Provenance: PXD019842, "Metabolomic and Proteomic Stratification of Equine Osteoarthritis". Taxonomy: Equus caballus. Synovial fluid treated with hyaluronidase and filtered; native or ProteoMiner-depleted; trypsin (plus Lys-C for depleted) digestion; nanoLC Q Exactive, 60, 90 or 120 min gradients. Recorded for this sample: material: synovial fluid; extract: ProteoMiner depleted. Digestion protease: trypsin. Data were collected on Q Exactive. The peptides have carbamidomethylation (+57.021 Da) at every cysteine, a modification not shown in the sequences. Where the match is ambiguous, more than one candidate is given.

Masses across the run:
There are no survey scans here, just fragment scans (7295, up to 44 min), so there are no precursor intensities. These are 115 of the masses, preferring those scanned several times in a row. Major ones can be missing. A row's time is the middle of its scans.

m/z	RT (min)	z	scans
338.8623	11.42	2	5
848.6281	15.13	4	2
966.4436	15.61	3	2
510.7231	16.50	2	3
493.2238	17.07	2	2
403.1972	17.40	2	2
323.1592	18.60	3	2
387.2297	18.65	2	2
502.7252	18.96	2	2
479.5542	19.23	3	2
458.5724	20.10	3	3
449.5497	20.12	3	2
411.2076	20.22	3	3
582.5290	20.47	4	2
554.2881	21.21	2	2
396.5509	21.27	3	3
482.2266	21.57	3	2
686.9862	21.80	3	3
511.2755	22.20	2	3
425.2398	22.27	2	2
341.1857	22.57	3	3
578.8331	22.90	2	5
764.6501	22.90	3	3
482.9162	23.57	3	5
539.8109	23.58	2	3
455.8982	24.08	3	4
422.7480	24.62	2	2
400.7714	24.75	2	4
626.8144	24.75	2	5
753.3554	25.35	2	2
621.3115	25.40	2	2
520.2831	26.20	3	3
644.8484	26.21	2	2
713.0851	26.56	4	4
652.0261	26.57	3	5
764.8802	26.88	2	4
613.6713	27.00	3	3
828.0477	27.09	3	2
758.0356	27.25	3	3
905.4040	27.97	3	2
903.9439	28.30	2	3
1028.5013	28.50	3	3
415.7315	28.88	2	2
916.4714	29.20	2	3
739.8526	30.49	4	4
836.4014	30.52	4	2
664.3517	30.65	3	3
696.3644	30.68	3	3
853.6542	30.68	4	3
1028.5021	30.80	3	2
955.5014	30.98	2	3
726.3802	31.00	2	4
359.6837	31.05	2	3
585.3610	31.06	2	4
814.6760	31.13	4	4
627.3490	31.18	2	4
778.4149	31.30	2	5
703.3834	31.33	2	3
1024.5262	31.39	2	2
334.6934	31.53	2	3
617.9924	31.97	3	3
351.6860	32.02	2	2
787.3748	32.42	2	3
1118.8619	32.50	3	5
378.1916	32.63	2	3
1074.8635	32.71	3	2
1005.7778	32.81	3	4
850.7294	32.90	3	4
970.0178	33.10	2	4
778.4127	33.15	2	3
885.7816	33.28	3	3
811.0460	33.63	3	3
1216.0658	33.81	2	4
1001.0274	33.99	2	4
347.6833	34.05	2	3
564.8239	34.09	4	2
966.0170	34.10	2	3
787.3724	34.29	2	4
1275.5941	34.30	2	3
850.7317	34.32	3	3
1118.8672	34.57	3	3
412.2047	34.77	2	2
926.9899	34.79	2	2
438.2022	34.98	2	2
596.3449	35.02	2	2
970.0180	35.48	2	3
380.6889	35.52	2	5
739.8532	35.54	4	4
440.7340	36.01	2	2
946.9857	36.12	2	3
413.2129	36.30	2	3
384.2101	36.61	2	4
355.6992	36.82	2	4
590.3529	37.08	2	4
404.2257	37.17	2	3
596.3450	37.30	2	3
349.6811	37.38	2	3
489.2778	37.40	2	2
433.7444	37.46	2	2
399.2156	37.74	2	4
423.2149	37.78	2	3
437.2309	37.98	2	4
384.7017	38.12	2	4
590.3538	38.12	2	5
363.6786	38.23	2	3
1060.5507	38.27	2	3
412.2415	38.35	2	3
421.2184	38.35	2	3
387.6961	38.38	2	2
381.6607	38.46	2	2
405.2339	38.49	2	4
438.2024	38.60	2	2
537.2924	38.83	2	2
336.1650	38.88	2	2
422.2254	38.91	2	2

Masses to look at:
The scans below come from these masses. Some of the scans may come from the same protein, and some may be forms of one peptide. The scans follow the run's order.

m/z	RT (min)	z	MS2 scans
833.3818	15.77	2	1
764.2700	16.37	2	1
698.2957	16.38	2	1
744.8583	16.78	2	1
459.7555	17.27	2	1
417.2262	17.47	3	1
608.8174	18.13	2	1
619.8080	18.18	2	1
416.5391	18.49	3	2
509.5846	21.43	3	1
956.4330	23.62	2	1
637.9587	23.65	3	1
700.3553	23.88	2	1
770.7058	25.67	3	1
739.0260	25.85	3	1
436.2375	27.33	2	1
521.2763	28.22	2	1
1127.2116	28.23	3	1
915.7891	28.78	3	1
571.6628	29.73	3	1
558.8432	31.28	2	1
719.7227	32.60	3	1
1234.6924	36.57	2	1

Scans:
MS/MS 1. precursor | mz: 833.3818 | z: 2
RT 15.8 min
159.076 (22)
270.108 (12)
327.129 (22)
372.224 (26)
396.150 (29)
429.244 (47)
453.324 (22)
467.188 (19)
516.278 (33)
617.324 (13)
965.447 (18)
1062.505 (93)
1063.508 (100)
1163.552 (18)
Identified fragments:
372.224,y4+
429.244,y5+
516.278,y6+
617.324,y7+
965.447,y11+
1062.505,y12+
1163.552,y13+
270.108,b3-H2O+
327.129,b4-H2O+
159.076,a2+
1063.508,y12+ M+1
Proposed peptides: {"EGTGSATPSSSSTSGPAGK": "probable"}
Protein: Eukaryotic translation initiation factor 3 subunit H (EIF3H, A0A9L0TIV4)

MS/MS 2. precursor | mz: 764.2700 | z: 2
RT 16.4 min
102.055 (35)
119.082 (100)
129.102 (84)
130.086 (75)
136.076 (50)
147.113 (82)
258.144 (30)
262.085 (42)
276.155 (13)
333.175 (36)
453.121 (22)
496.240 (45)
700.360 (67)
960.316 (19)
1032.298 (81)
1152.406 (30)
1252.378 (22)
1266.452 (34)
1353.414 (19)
Identified fragments:
147.113,y1+
276.155,y2+
333.175,y3+
496.240,y4+
1152.406,y9+
1266.452,y10+
262.085,b2+
1032.298,b8+
1252.378,b10+
129.102,y1-H2O+
130.086,y1-NH3+
258.144,y2-H2O+
102.055,imm(E)
136.076,imm(Y)
Proposed peptides: {"TCNCETEDYGEK, carrying a sodium ion in place of a proton (+21.982 Da) at an undetermined site": "probable"}
Protein: Heterogeneous nuclear ribonucleoprotein U (HNRNPU, A0A9L0RMH2)

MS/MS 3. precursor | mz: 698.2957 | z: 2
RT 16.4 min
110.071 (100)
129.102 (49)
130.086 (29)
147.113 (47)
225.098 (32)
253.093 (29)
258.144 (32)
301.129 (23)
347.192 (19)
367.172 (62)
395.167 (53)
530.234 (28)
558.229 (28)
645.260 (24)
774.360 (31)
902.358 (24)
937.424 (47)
Identified fragments:
147.113,y1+
347.192,y3+
395.167,b4+
558.229,b5+
645.260,b6+
902.358,b8+
129.102,y1-H2O+
130.086,y1-NH3+
258.144,y2-H2O+
774.360,y7-CH4SO+
937.424,y8-CH4SO+
367.172,a4+
530.234,a5+
225.098,int. DH-CO
253.093,int. DH
301.129,int. HY
110.071,imm(H)
Proposed peptides: {"AADHYSEQM[+15.9949]AEK": "confident"}
Protein: Guanylate binding protein family member 6 (GBP6, A0A3Q2LTG3)

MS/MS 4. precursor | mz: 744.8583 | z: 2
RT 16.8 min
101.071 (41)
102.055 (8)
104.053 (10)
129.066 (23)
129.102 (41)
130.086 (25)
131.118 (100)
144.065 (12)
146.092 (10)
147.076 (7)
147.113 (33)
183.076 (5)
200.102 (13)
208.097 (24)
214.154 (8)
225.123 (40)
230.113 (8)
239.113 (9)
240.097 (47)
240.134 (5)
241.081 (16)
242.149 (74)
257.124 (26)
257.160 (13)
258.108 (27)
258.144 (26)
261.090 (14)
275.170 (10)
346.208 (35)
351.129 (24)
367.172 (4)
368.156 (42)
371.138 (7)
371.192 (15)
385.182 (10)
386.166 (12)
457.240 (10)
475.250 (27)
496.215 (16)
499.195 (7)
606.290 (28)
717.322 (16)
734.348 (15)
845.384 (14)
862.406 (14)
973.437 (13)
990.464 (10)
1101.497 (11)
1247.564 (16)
Identified fragments:
147.113,y1+
275.170,y2+
346.208,y3+
475.250,y4+
606.290,y5+
734.348,y6+
862.406,y7+
990.464,y8+
1247.564,y10+
242.149,b2+
371.192,b3+
129.102,y1-H2O+
130.086,y1-NH3+
257.160,y2-H2O+
258.144,y2-NH3+
457.240,y4-H2O+
717.322,y6-NH3+
845.384,y7-NH3+
973.437,y8-NH3+
1101.497,y9-NH3+
225.123,b2-NH3+
214.154,a2+
200.102,int. AQ
230.113,int. QE-CO
240.097,int. QE-H2O
257.124,int. QQ
258.108,int. QE
261.090,int. ME
368.156,int. QEQ-H2O
385.182,int. QQQ
386.166,int. QEQ
101.071,imm(Q)
102.055,imm(E)
104.053,imm(M)
Proposed peptides: {"LQEQQQQMEAQK": "confident"}
Protein: Guanylate binding protein family member 6 (GBP6, A0A3Q2LTG3)

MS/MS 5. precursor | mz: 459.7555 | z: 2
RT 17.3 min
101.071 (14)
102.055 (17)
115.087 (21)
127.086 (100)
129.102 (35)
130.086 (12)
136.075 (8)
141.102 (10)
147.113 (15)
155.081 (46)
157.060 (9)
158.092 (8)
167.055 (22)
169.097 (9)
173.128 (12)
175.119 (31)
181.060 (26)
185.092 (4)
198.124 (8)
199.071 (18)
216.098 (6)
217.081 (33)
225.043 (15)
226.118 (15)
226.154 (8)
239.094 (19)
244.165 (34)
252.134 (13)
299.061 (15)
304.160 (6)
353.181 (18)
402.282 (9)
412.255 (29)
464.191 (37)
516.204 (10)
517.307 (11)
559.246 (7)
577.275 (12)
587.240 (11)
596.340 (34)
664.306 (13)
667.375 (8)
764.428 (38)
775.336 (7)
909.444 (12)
Identified fragments:
147.113,y1+
244.165,y2+
412.255,y4+
596.340,y6+
667.375,y7+
764.428,y8+
155.081,b2+
252.134,b3+
129.102,y1-H2O+
130.086,y1-NH3+
226.154,y2-H2O+
127.086,a2+
353.181,int. PAPS
Proposed peptides: {"GPPAPSPAPK": "confident"}
Protein: Zyxin (ZYX, F7DZB2)
Further peaks fit a co-eluting peptide: DDREAQSICER (3+), giving y1+ 175.119, y2+ 304.160, y3+ 464.191, b4+ 516.204, y4+ 577.275, b5+ 587.240, y5+ 664.306

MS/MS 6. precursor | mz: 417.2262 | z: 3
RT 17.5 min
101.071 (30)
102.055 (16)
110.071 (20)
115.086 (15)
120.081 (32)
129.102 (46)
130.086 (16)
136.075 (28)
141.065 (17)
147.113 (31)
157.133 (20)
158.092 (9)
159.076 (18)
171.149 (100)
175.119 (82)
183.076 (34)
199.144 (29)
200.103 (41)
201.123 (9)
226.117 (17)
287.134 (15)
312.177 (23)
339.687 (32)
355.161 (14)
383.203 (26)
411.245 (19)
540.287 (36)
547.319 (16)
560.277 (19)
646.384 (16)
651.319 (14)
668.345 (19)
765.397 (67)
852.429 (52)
Identified fragments:
175.119,y1+
312.177,y2+
411.245,y3+
540.287,y4+
668.345,y5+
765.397,y6+
383.203,y6++
852.429,y7+
199.144,b2+
158.092,y1-NH3+
651.319,y5-NH3+
171.149,a2+
200.103,int. AQ
226.117,int. PQ
287.134,int. AQS
355.161,int. PQE
101.071,imm(Q)
102.055,imm(E)
110.071,imm(H)
Proposed peptides: {"VVAQSPQEVHR": "confident"}
Protein: Ubiquitin-like modifier-activating enzyme 7 (UBA7, F7CFS8)

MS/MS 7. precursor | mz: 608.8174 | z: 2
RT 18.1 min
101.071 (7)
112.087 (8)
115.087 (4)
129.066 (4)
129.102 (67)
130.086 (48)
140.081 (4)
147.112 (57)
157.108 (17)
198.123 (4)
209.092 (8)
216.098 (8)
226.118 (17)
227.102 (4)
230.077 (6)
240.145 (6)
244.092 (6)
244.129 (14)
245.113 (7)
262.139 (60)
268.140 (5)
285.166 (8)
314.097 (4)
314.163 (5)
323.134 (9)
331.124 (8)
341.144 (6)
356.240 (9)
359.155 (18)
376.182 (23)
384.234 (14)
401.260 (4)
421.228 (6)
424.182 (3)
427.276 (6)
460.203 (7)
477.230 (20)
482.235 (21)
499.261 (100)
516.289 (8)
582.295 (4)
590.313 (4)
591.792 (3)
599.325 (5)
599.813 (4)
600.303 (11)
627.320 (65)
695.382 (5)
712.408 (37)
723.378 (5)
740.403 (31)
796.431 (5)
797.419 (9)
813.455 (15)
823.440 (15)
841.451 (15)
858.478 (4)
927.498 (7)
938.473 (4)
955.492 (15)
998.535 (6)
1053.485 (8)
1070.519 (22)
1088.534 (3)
Identified fragments:
147.112,y1+
262.139,y2+
376.182,y3+
477.230,y4+
590.313,y5+
285.166,b2+
384.234,b3+
499.261,b4+
627.320,b5+
314.163,b5++
740.403,b6+
841.451,b7+
421.228,b7++
955.492,b8+
1070.519,b9+
129.102,y1-H2O+
130.086,y1-NH3+
244.129,y2-H2O+
245.113,y2-NH3+
359.155,y3-NH3+
460.203,y4-NH3+
268.140,b2-NH3+
482.235,b4-NH3+
723.378,b6-NH3+
823.440,b7-H2O+
938.473,b8-NH3+
1053.485,b9-NH3+
356.240,a3+
599.325,a5+
712.408,a6+
813.455,a7+
927.498,a8+
599.813,p-H2O++
600.303,p-NH3++
216.098,int. TN
230.077,int. ND
244.092,int. DQ
331.124,int. TND
101.071,imm(Q)
112.087,imm(R-NH3)
Proposed peptides: {"RQVDQLTNDK": "confident"}
Protein: Vimentin (VIM, F7B5C4)

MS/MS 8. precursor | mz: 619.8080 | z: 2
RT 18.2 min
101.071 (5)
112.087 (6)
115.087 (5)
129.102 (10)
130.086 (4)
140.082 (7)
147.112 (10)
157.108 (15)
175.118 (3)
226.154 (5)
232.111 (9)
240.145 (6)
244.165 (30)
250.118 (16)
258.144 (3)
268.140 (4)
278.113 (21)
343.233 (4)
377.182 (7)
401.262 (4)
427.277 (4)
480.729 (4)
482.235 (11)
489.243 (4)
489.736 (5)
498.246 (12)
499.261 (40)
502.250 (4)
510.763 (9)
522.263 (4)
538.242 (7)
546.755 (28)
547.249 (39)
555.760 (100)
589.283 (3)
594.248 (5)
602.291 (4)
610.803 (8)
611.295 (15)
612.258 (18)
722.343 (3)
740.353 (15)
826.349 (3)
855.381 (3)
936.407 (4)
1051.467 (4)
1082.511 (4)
Identified fragments:
147.112,y1+
740.353,y6+
855.381,y7+
1082.511,y9+
499.261,b4+
546.755,b9++
129.102,y1-H2O+
130.086,y1-NH3+
722.343,y6-H2O+
268.140,b2-NH3+
482.235,b4-NH3+
538.242,b9-NH3++
610.803,p-H2O++
611.295,p-NH3++
101.071,imm(Q)
112.087,imm(R-NH3)
Proposed peptides: {"RQVDQLTNDK and a sodium ion in place of a proton (+21.982 Da), position not fixed by the fragments": "possible"}
Protein: Vimentin (VIM, F7B5C4), if the peptide is right

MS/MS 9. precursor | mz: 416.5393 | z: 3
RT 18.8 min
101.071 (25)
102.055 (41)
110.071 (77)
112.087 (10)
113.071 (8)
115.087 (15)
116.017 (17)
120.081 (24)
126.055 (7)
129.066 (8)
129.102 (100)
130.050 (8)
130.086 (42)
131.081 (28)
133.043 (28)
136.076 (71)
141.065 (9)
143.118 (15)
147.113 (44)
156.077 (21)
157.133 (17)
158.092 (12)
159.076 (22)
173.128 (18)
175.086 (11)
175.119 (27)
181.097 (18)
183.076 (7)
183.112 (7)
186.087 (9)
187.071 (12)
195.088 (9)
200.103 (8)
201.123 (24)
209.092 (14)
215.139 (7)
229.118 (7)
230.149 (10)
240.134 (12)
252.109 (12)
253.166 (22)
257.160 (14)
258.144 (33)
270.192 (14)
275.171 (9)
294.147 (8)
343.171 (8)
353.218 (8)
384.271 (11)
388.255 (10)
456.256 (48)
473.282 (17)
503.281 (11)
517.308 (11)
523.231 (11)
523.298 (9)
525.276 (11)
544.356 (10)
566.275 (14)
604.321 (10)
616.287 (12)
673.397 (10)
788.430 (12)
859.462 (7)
Identified fragments:
147.113,y1+
275.171,y2+
388.255,y3+
503.281,y4+
270.192,b2+
456.256,b4+
616.287,b5+
129.102,y1-H2O+
130.086,y1-NH3+
257.160,y2-H2O+
258.144,y2-NH3+
253.166,b2-NH3+
343.171,int. RAD
101.071,imm(Q)
102.055,imm(E)
112.087,imm(R-NH3)
133.043,imm(C(cam))
Proposed peptides: {"LRADCEDLQK": "confident"}
Protein: von Willebrand factor (VWF, A0A9L0R734)
Further peaks fit a co-eluting peptide: ISANADELRQK (3+), giving b2+ 201.123, y4+ 544.356, y5+ 673.397, y6+ 788.430, y7+ 859.462

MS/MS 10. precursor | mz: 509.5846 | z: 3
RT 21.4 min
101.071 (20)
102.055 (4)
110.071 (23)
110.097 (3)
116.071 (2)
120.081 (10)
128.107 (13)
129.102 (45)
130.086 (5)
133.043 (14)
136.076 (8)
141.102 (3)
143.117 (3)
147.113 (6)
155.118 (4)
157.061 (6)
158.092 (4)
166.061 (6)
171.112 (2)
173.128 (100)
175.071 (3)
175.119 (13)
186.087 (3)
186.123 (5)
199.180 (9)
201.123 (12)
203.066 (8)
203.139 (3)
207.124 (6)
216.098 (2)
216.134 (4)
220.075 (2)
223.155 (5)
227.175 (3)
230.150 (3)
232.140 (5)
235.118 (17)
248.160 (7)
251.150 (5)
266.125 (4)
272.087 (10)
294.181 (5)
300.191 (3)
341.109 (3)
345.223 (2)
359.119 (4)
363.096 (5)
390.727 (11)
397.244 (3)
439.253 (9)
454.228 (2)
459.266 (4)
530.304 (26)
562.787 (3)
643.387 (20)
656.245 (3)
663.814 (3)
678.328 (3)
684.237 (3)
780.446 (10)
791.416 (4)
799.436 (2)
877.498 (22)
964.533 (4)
Identified fragments:
175.119,y1+
232.140,y2+
345.223,y3+
459.266,y4+
530.304,y5+
643.387,y6+
780.446,y7+
390.727,y7++
877.498,y8+
439.253,y8++
964.533,y9+
562.787,y10++
663.814,y12++
201.123,b2+
158.092,y1-NH3+
173.128,a2+
143.117,int. IG-CO
171.112,int. IG
175.071,int. SD-CO
186.087,int. AN
203.066,int. SD
207.124,int. PH-CO
223.155,int. HI-CO
235.118,int. PH
251.150,int. HI
363.096,int. SDC
110.071,imm(H)
133.043,imm(C(cam))
Proposed peptides: {"TVSDCSPHIANIGR": "confident"}
Protein: F-actin-capping protein subunit beta (CAPZB, A0A9L0S1R2)

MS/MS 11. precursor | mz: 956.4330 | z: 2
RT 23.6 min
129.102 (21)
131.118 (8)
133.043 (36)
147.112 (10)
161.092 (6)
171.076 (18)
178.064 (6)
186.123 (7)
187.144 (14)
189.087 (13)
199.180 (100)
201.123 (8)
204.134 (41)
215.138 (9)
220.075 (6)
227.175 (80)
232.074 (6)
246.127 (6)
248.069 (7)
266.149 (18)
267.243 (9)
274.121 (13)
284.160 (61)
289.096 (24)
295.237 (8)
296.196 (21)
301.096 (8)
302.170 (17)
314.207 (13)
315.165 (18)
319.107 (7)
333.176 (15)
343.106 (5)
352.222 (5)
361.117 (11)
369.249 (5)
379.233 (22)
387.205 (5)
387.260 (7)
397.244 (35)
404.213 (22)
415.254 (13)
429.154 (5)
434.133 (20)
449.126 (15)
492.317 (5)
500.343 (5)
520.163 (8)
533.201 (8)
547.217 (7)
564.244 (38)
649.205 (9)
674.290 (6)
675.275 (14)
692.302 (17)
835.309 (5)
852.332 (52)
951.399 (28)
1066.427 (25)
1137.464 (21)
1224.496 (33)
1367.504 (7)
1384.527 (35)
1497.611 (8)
Identified fragments:
147.112,y1+
204.134,y2+
333.176,y3+
404.213,y4+
564.244,y5+
692.302,y6+
852.332,y7+
951.399,y8+
1066.427,y9+
1137.464,y10+
1224.496,y11+
1384.527,y12+
1497.611,y13+
227.175,b2+
314.207,b3+
415.254,b4+
129.102,y1-H2O+
186.123,y2-H2O+
315.165,y3-H2O+
547.217,y5-NH3+
674.290,y6-H2O+
675.275,y6-NH3+
835.309,y7-NH3+
1367.504,y12-NH3+
296.196,b3-H2O+
397.244,b4-H2O+
199.180,a2+
387.260,a4+
161.092,int. ST-CO
171.076,int. ST-H2O
187.144,int. TL-CO
189.087,int. ST
201.123,int. LS
215.138,int. TL
220.075,int. CS-CO
232.074,int. CA
246.127,int. LC-CO
248.069,int. CS
274.121,int. LC
284.160,int. LST-H2O
289.096,int. CQ
301.096,int. CSA-H2O
302.170,int. LST
319.107,int. CSA
343.106,int. CAE-H2O
361.117,int. CAE
434.133,int. CSAD
449.126,int. CQC
520.163,int. CQCA
133.043,imm(C(cam))
Proposed peptides: {"LLSTLCSADVCQCAEGK": "confident"}
Protein: C4a anaphylatoxin (LOC100059239, A0A9L0R7H5)

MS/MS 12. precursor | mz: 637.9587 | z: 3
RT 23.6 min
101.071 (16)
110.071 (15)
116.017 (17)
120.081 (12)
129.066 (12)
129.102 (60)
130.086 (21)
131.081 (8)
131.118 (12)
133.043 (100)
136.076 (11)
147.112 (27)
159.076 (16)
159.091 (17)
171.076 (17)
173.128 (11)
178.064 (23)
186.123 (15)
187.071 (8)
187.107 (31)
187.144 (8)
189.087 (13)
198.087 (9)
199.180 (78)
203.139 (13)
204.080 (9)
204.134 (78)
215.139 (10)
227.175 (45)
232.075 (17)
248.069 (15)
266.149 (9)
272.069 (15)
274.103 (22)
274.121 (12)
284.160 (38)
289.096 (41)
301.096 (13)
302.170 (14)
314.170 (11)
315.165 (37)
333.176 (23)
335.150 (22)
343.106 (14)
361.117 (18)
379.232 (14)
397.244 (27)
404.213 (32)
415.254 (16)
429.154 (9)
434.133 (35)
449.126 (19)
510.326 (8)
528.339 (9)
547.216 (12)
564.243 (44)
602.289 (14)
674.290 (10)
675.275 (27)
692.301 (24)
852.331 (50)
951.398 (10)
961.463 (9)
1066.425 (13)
Same neutral mass as scan 11, at another charge and at about the same time. Shared peaks include scan 11's y2+, y3+, y4+, y5+, y6+, y7+, y8+ and y9+.
Identified fragments:
147.112,y1+
204.134,y2+
333.176,y3+
404.213,y4+
564.243,y5+
692.301,y6+
852.331,y7+
951.398,y8+
1066.425,y9+
227.175,b2+
415.254,b4+
528.339,b5+
961.463,b9+
129.102,y1-H2O+
130.086,y1-NH3+
186.123,y2-H2O+
187.107,y2-NH3+
315.165,y3-H2O+
547.216,y5-NH3+
674.290,y6-H2O+
675.275,y6-NH3+
397.244,b4-H2O+
510.326,b5-H2O+
199.180,a2+
131.081,int. SA-CO
159.076,int. SA
171.076,int. ST-H2O
187.071,int. AD
187.144,int. TL-CO
189.087,int. ST
204.080,int. CA-CO
215.139,int. TL
232.075,int. CA
248.069,int. CS
274.103,int. SAD
274.121,int. LC
284.160,int. LST-H2O
289.096,int. CQ
302.170,int. LST
343.106,int. CAE-H2O
361.117,int. CAE
434.133,int. CSAD
449.126,int. CQC
101.071,imm(Q)
133.043,imm(C(cam))
Proposed peptides: {"LLSTLCSADVCQCAEGK": "confident"}
Protein: C4a anaphylatoxin (LOC100059239, A0A9L0R7H5)

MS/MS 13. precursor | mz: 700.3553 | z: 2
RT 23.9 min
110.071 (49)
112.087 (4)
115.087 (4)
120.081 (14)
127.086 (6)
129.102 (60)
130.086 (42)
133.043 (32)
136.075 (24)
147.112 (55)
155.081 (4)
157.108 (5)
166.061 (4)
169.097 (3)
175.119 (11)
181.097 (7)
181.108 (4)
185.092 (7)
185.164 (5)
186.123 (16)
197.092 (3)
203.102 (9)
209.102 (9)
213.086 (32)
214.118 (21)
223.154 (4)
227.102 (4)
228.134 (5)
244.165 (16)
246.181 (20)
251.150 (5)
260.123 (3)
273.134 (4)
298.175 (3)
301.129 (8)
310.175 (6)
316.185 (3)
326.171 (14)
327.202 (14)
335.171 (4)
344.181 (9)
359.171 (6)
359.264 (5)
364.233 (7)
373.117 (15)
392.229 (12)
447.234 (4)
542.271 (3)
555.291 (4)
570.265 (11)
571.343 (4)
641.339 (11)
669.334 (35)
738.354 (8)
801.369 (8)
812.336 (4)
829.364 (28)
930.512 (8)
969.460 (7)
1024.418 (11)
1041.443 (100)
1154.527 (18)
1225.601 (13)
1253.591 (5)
Identified fragments:
147.112,y1+
246.181,y2+
359.264,y3+
571.343,y5+
570.265,b4+
669.334,b5+
335.171,b5++
829.364,b6+
1041.443,b8+
1154.527,b9+
1253.591,b10+
129.102,y1-H2O+
130.086,y1-NH3+
812.336,b6-NH3+
1024.418,b8-NH3+
542.271,a4+
641.339,a5+
801.369,a6+
1225.601,a10+
185.092,int. PD-CO
213.086,int. PD
326.171,int. PDL
373.117,int. CPD
112.087,imm(R-NH3)
133.043,imm(C(cam))
136.075,imm(Y)
Proposed peptides: {"RYSYVCPDLVK": "confident"}
Protein: Actin-related protein 3B-like protein (K9K2D8)

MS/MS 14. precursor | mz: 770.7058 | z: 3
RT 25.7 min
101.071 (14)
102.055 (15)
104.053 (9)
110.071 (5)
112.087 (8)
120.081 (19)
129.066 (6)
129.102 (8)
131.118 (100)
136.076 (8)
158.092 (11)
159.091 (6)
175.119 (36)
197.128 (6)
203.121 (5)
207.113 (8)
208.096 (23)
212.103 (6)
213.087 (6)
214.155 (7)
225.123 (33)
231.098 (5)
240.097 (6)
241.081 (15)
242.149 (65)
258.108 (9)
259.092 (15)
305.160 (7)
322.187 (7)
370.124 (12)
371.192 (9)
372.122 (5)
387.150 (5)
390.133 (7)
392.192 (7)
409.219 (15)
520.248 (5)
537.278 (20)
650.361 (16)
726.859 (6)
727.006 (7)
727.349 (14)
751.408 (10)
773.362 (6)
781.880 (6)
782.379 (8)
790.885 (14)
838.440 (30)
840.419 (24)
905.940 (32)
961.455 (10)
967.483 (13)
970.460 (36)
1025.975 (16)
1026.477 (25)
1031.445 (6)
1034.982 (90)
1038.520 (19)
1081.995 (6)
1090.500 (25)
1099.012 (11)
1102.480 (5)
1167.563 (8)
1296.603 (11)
Identified fragments:
175.119,y1+
322.187,y2+
409.219,y3+
537.278,y4+
650.361,y5+
751.408,y6+
838.440,y7+
967.483,y8+
1038.520,y9+
1167.563,y10+
1296.603,y11+
726.859,y12++
790.885,y13++
840.419,y14++
905.940,y15++
970.460,y16++
1034.982,y17++
1099.012,y18++
242.149,b2+
371.192,b3+
158.092,y1-NH3+
305.160,y2-NH3+
392.192,y3-NH3+
520.248,y4-NH3+
781.880,y13-H2O++
782.379,y13-NH3++
961.455,y16-H2O++
1025.975,y17-H2O++
1026.477,y17-NH3++
1090.500,y18-NH3++
225.123,b2-NH3+
214.155,a2+
231.098,int. EE-CO
240.097,int. QE-H2O
241.081,int. EE-H2O
258.108,int. QE
259.092,int. EE
372.122,int. EEM-H2O
387.150,int. QEE
390.133,int. EEM
101.071,imm(Q)
102.055,imm(E)
104.053,imm(M)
112.087,imm(R-NH3)
120.081,imm(F)
Proposed peptides: {"LQEEMVQREEAESTLQSFR": "confident"}
Protein: Vimentin (VIM, F7B5C4)

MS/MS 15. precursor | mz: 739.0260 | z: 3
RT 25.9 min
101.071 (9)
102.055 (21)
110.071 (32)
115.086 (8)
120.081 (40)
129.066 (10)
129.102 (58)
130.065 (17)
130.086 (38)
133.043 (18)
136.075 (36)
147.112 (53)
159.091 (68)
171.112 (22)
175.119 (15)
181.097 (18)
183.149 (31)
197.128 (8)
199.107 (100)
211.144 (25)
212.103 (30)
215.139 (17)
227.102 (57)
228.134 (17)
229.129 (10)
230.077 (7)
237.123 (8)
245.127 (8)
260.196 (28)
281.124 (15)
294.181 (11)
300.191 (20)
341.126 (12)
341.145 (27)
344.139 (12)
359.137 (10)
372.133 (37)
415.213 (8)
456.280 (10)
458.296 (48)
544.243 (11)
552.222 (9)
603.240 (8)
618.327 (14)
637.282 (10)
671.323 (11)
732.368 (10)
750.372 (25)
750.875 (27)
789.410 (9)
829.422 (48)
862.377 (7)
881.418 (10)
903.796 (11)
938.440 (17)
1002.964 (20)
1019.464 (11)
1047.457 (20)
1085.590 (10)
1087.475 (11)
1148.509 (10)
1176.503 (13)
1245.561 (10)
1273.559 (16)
Identified fragments:
147.112,y1+
260.196,y2+
458.296,y4+
618.327,y5+
732.368,y6+
829.422,y7+
415.213,y7++
750.372,y12++
881.418,y14++
938.440,y15++
1002.964,y16++
211.144,b2+
129.102,y1-H2O+
130.086,y1-NH3+
183.149,a2+
341.126,int. CPT-H2O
341.145,int. PEN
359.137,int. CPT
372.133,int. PNC
603.240,int. PENFD
101.071,imm(Q)
102.055,imm(E)
120.081,imm(F)
133.043,imm(C(cam))
159.091,imm(W)
750.875,y12++ M+1
Proposed peptides: {"LPENFDAREQWPNCPTIK": "confident"}
Protein: Cathepsin B (CTSB, A0A3Q2LB56)

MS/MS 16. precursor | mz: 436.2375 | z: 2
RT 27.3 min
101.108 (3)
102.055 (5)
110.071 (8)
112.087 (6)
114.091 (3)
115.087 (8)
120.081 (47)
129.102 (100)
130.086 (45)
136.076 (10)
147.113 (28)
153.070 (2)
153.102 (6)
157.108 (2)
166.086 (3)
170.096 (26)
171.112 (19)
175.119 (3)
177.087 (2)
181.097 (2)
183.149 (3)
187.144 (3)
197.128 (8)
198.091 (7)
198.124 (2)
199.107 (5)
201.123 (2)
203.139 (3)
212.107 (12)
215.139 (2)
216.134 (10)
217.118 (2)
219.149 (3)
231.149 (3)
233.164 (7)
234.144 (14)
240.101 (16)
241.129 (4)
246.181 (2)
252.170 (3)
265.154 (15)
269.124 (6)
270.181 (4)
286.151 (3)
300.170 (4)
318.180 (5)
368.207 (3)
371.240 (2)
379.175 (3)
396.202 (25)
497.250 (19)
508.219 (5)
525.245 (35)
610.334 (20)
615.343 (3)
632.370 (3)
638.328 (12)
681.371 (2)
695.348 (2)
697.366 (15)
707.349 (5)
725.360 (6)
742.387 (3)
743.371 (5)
Identified fragments:
147.113,y1+
234.144,y2+
638.328,b5+
725.360,b6+
129.102,y1-H2O+
130.086,y1-NH3+
216.134,y2-H2O+
217.118,y2-NH3+
707.349,b6-H2O+
610.334,a5+
697.366,a6+
101.108,imm(K)
120.081,imm(F)
Proposed peptides: {"NFTFKSK": "unlikely", "NFFTKSK": "unlikely"}
Different peptides fit this precursor.

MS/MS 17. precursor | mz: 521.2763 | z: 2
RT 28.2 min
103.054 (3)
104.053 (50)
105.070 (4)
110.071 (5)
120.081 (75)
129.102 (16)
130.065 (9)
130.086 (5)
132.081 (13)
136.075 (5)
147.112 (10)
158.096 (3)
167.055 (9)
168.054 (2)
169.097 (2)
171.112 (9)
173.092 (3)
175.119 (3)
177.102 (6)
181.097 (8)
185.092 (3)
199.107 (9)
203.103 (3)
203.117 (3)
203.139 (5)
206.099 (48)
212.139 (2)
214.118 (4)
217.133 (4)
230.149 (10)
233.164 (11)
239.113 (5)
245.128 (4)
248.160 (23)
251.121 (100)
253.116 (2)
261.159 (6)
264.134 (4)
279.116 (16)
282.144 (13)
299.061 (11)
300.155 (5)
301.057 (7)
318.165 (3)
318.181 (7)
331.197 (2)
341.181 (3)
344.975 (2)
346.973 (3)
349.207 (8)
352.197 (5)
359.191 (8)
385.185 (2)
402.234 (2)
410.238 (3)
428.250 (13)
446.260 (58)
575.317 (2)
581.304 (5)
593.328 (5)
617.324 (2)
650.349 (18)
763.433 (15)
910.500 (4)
Identified fragments:
147.112,y1+
248.160,y2+
349.207,y3+
446.260,y4+
593.328,y5+
650.349,y6+
763.433,y7+
910.500,y8+
279.116,b2+
129.102,y1-H2O+
130.086,y1-NH3+
230.149,y2-H2O+
331.197,y3-H2O+
428.250,y4-H2O+
575.317,y5-H2O+
251.121,a2+
171.112,int. LG
181.097,int. PT-H2O
185.092,int. TT-H2O
199.107,int. PT
203.103,int. TT
217.133,int. FP-CO
233.164,int. FL-CO
245.128,int. FP
261.159,int. FL
282.144,int. PTT-H2O
300.155,int. PTT
318.181,int. FLG
104.053,imm(M)
120.081,imm(F)
Proposed peptides: {"MFLGFPTTK": "confident"}
Protein: Hemoglobin subunit alpha (HBA, P01958) (or a close relative)

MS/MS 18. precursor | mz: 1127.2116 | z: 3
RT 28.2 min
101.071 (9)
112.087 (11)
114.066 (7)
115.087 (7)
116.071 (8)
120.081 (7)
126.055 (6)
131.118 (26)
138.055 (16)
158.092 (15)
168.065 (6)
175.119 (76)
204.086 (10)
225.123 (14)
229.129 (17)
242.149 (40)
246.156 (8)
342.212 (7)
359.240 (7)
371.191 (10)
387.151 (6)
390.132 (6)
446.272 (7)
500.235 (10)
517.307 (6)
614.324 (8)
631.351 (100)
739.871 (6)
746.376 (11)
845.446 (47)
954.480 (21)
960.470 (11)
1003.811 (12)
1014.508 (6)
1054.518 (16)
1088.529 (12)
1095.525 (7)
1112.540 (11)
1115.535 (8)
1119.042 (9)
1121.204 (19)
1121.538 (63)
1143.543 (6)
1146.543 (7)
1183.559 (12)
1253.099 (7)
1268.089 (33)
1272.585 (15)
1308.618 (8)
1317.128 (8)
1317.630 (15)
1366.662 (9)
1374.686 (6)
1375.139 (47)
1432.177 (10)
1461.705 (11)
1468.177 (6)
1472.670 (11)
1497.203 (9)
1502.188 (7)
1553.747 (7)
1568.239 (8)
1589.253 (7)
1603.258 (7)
Compared with scan 14, this peptide measures about 1069.52 Da heavier. Recurring here: that scan's b2+, b3+ and y1+.
Identified fragments:
175.119,y1+
246.156,y2+
359.240,y3+
446.272,y4+
517.307,y5+
631.351,y6+
746.376,y7+
845.446,y8+
960.470,y9+
1088.529,y10+
739.871,y13++
954.480,y17++
1054.518,y19++
1119.042,y20++
1183.559,y21++
1003.811,y26+++
242.149,b2+
371.191,b3+
500.235,b4+
1014.508,b8+
1143.543,b9+
1272.585,b10+
1472.670,b12+
1146.543,b19++
1268.089,b21++
1317.630,b22++
1375.139,b23++
1603.258,b28++
158.092,y1-NH3+
229.129,y2-NH3+
342.212,y3-NH3+
614.324,y6-NH3+
1374.686,y12-NH3+
1461.705,y13-NH3+
1253.099,y22-NH3++
1317.128,y23-NH3++
1366.662,y24-NH3++
225.123,b2-NH3+
1308.618,b22-H2O++
1502.188,b26-H2O++
1121.204,p-H2O+++
1121.538,p-NH3+++
387.151,int. QEE
390.132,int. EEM
101.071,imm(Q)
112.087,imm(R-NH3)
120.081,imm(F)
Proposed peptides: {"LQEEMVQREEAESTLQSFRQDVDNASLAR": "confident"}
Protein: Vimentin (VIM, F7B5C4)

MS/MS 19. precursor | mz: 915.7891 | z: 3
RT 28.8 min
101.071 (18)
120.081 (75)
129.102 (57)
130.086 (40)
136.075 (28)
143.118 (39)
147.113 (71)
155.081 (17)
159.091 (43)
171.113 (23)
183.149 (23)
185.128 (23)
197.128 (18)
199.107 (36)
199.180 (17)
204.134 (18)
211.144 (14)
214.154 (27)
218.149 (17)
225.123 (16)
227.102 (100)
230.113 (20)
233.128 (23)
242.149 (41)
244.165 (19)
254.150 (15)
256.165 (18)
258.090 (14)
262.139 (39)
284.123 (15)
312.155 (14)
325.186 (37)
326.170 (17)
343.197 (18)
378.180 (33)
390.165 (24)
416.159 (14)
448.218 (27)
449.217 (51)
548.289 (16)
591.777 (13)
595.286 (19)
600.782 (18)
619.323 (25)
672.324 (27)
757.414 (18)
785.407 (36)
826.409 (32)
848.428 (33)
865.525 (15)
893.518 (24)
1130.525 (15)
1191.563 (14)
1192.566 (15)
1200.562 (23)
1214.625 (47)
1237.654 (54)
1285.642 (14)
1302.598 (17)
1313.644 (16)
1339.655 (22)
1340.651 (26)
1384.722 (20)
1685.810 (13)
Identified fragments:
147.113,y1+
218.149,y2+
378.180,y3+
449.217,y4+
548.289,y5+
619.323,y6+
848.428,y8+
1191.563,y11+
171.113,b2+
672.324,b6+
785.407,b7+
1200.562,b11+
600.782,b11++
1313.644,b12+
129.102,y1-H2O+
130.086,y1-NH3+
1302.598,y12-NH3+
591.777,b11-H2O++
826.409,b15-H2O++
143.118,a2+
757.414,a7+
1285.642,a12+
242.149,int. AVA
325.186,int. ITQ-H2O
343.197,int. ITQ
416.159,int. PCSA
101.071,imm(Q)
Proposed peptides: {"AVNACRIPCSALLQDDITQAVACAK": "confident"}
Protein: lysozyme (LYZ, F7CU94)
Further peaks fit a co-eluting peptide: LREQLGPVTQDFWDK (2+), giving y2+ 262.139, y3+ 448.218, y4+ 595.286, b8+ 893.518, y10+ 1192.566, b11+ 1237.654, b12+ 1384.722

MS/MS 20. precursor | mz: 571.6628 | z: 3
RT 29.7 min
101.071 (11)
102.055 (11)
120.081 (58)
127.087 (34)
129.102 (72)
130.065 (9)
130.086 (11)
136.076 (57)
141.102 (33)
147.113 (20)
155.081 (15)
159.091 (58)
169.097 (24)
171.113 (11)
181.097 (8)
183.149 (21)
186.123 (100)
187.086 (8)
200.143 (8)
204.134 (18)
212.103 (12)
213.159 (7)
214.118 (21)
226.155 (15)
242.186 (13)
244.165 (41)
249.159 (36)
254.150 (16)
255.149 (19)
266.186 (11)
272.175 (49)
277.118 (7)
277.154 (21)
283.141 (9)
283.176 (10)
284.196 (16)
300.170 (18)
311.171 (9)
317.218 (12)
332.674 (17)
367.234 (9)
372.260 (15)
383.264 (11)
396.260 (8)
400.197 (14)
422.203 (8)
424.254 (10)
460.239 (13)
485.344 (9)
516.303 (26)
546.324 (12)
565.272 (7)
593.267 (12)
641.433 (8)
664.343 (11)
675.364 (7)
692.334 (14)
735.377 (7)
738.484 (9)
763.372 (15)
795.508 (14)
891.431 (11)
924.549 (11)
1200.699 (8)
Identified fragments:
147.113,y1+
244.165,y2+
372.260,y3+
485.344,y4+
641.433,y6+
738.484,y7+
795.508,y8+
924.549,y9+
1200.699,y11+
214.118,b2+
400.197,b3+
129.102,y1-H2O+
130.086,y1-NH3+
226.155,y2-H2O+
284.196,y5-NH3++
186.123,a2+
212.103,int. GPG
254.150,int. PGV
311.171,int. GPGV
367.234,int. PGVI
102.055,imm(E)
136.076,imm(Y)
159.091,imm(W)
Proposed peptides: {"NVWIYLEGPGVIKPK": "confident"}
Protein: Coagulation factor XIII A chain (F13A1, F6UZI2)

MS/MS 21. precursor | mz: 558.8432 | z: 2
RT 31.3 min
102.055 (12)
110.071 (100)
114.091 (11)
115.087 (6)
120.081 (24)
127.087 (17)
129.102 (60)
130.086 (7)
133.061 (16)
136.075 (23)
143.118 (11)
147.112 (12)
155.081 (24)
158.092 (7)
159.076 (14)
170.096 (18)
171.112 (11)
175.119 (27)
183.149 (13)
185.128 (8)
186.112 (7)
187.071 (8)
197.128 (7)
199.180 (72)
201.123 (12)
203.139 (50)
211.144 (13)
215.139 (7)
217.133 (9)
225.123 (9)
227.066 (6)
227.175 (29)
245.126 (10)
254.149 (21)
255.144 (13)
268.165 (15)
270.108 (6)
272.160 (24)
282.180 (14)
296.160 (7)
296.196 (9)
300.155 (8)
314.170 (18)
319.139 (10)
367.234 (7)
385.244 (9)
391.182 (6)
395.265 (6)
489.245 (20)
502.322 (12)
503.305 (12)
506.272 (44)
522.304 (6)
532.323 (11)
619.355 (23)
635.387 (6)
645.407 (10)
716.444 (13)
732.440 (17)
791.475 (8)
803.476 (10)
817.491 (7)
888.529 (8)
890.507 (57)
Identified fragments:
175.119,y1+
506.272,y4+
619.355,y5+
732.440,y6+
803.476,y7+
890.507,y8+
227.175,b2+
385.244,b4+
158.092,y1-NH3+
245.126,y2-NH3+
489.245,y4-NH3+
296.196,b3-H2O+
367.234,b4-H2O+
199.180,a2+
254.149,int. LSA-H2O
272.160,int. LSA
395.265,int. ALLP
120.081,imm(F)
Proposed peptides: {"LLSALLPFSR": "confident"}
Protein: Rho guanine nucleotide exchange factor 1 (ARHGEF1, A0A3Q2GZS0)

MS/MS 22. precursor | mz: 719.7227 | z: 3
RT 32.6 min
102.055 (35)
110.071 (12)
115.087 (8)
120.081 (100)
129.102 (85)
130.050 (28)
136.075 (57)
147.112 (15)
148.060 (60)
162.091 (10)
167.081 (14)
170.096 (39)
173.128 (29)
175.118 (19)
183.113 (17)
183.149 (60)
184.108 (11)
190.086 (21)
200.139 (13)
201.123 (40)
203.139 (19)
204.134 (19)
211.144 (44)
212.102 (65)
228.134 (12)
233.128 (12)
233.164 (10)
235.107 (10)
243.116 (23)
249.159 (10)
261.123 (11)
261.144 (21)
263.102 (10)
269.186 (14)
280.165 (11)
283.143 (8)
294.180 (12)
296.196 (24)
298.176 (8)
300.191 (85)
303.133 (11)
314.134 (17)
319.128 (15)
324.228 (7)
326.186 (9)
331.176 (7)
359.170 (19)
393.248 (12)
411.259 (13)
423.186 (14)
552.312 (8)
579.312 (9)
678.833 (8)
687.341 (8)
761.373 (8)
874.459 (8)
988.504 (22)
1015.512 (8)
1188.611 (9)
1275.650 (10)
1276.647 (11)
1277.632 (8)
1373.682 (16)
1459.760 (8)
Identified fragments:
148.060,y1+
261.144,y2+
761.373,y6+
874.459,y7+
988.504,y8+
1188.611,y10+
1275.650,y11+
201.123,b2+
411.259,b4+
130.050,y1-H2O+
183.113,b2-H2O+
296.196,b3-H2O+
393.248,b4-H2O+
173.128,a2+
280.165,int. SLP-H2O
298.176,int. SLP
324.228,int. LPL
359.170,int. PNF
102.055,imm(E)
120.081,imm(F)
1276.647,y11+ M+1
Proposed peptides: {"ISLPLPNFSSLNLRETNLE": "confident"}
Protein: Vimentin (VIM, F7B5C4)

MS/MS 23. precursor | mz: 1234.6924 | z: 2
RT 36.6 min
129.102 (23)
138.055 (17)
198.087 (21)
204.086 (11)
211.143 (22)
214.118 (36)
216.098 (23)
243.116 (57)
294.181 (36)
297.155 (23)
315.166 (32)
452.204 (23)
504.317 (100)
Identified fragments:
294.181,y2+
504.317,y4+
214.118,b2+
315.166,b3+
129.102,y1-H2O+
297.155,b3-H2O+
198.087,int. NT-H2O
211.143,int. LP
216.098,int. NT
Proposed peptides: {"VNTLSALANVDLALEQGAALPLFK": "possible"}
Protein: Ras GTPase-activating-like protein IQGAP1 (IQGAP1, A0A3Q2HXB2), if the peptide is right

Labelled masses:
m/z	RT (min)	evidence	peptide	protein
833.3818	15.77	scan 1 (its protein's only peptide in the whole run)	EGTGSATPSSSSTSGPAGK	EIF3H (rests on one peptide)
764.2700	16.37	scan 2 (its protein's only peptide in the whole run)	TCNCETEDYGEK with a sodium ion in place of a proton (+21.982 Da); the site is not settled	HNRNPU (rests on one peptide)
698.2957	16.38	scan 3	AADHYSEQM[+15.9949]AEK	GBP6
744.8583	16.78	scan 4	LQEQQQQMEAQK	GBP6
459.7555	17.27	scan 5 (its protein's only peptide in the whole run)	GPPAPSPAPK	ZYX (rests on one peptide)
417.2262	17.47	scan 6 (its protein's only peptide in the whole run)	VVAQSPQEVHR	UBA7 (rests on one peptide)
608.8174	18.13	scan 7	RQVDQLTNDK	VIM
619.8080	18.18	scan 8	RQVDQLTNDK and a sodium ion in place of a proton (+21.982 Da), position not fixed by the fragments (only a guess)	VIM, if the peptide is right
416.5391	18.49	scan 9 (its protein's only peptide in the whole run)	LRADCEDLQK	VWF (rests on one peptide)
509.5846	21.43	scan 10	TVSDCSPHIANIGR	CAPZB
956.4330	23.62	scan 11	LLSTLCSADVCQCAEGK	C4a anaphylatoxin (A0A9L0R7H5)
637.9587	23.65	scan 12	LLSTLCSADVCQCAEGK	C4a anaphylatoxin (A0A9L0R7H5)
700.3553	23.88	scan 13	RYSYVCPDLVK	Actin-related protein 3B-like protein (K9K2D8)
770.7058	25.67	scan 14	LQEEMVQREEAESTLQSFR	VIM
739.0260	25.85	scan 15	LPENFDAREQWPNCPTIK	CTSB
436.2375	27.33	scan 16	NFTFKSK (only a guess)	-
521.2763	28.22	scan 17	MFLGFPTTK	HBA (or a close relative)
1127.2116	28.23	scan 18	LQEEMVQREEAESTLQSFRQDVDNASLAR	VIM
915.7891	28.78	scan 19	AVNACRIPCSALLQDDITQAVACAK	LYZ
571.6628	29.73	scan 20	NVWIYLEGPGVIKPK	F13A1
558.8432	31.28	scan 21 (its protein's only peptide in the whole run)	LLSALLPFSR	ARHGEF1 (rests on one peptide)
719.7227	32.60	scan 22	ISLPLPNFSSLNLRETNLE	VIM
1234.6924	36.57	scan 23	VNTLSALANVDLALEQGAALPLFK (uncertain)	IQGAP1, if the peptide is right

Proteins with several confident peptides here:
- Scans 3 and 4: 2 peptides of Guanylate binding protein family member 6 (GBP6, A0A3Q2LTG3). These scans cover residues 330-341 and 509-520 of its 629 residues.
- Scans 7, 14, 18 and 22: 4 peptides of Vimentin (VIM, F7B5C4). These scans cover residues 159-168, 189-217 and 411-429 of its 471 residues. Scan 8 may belong here too.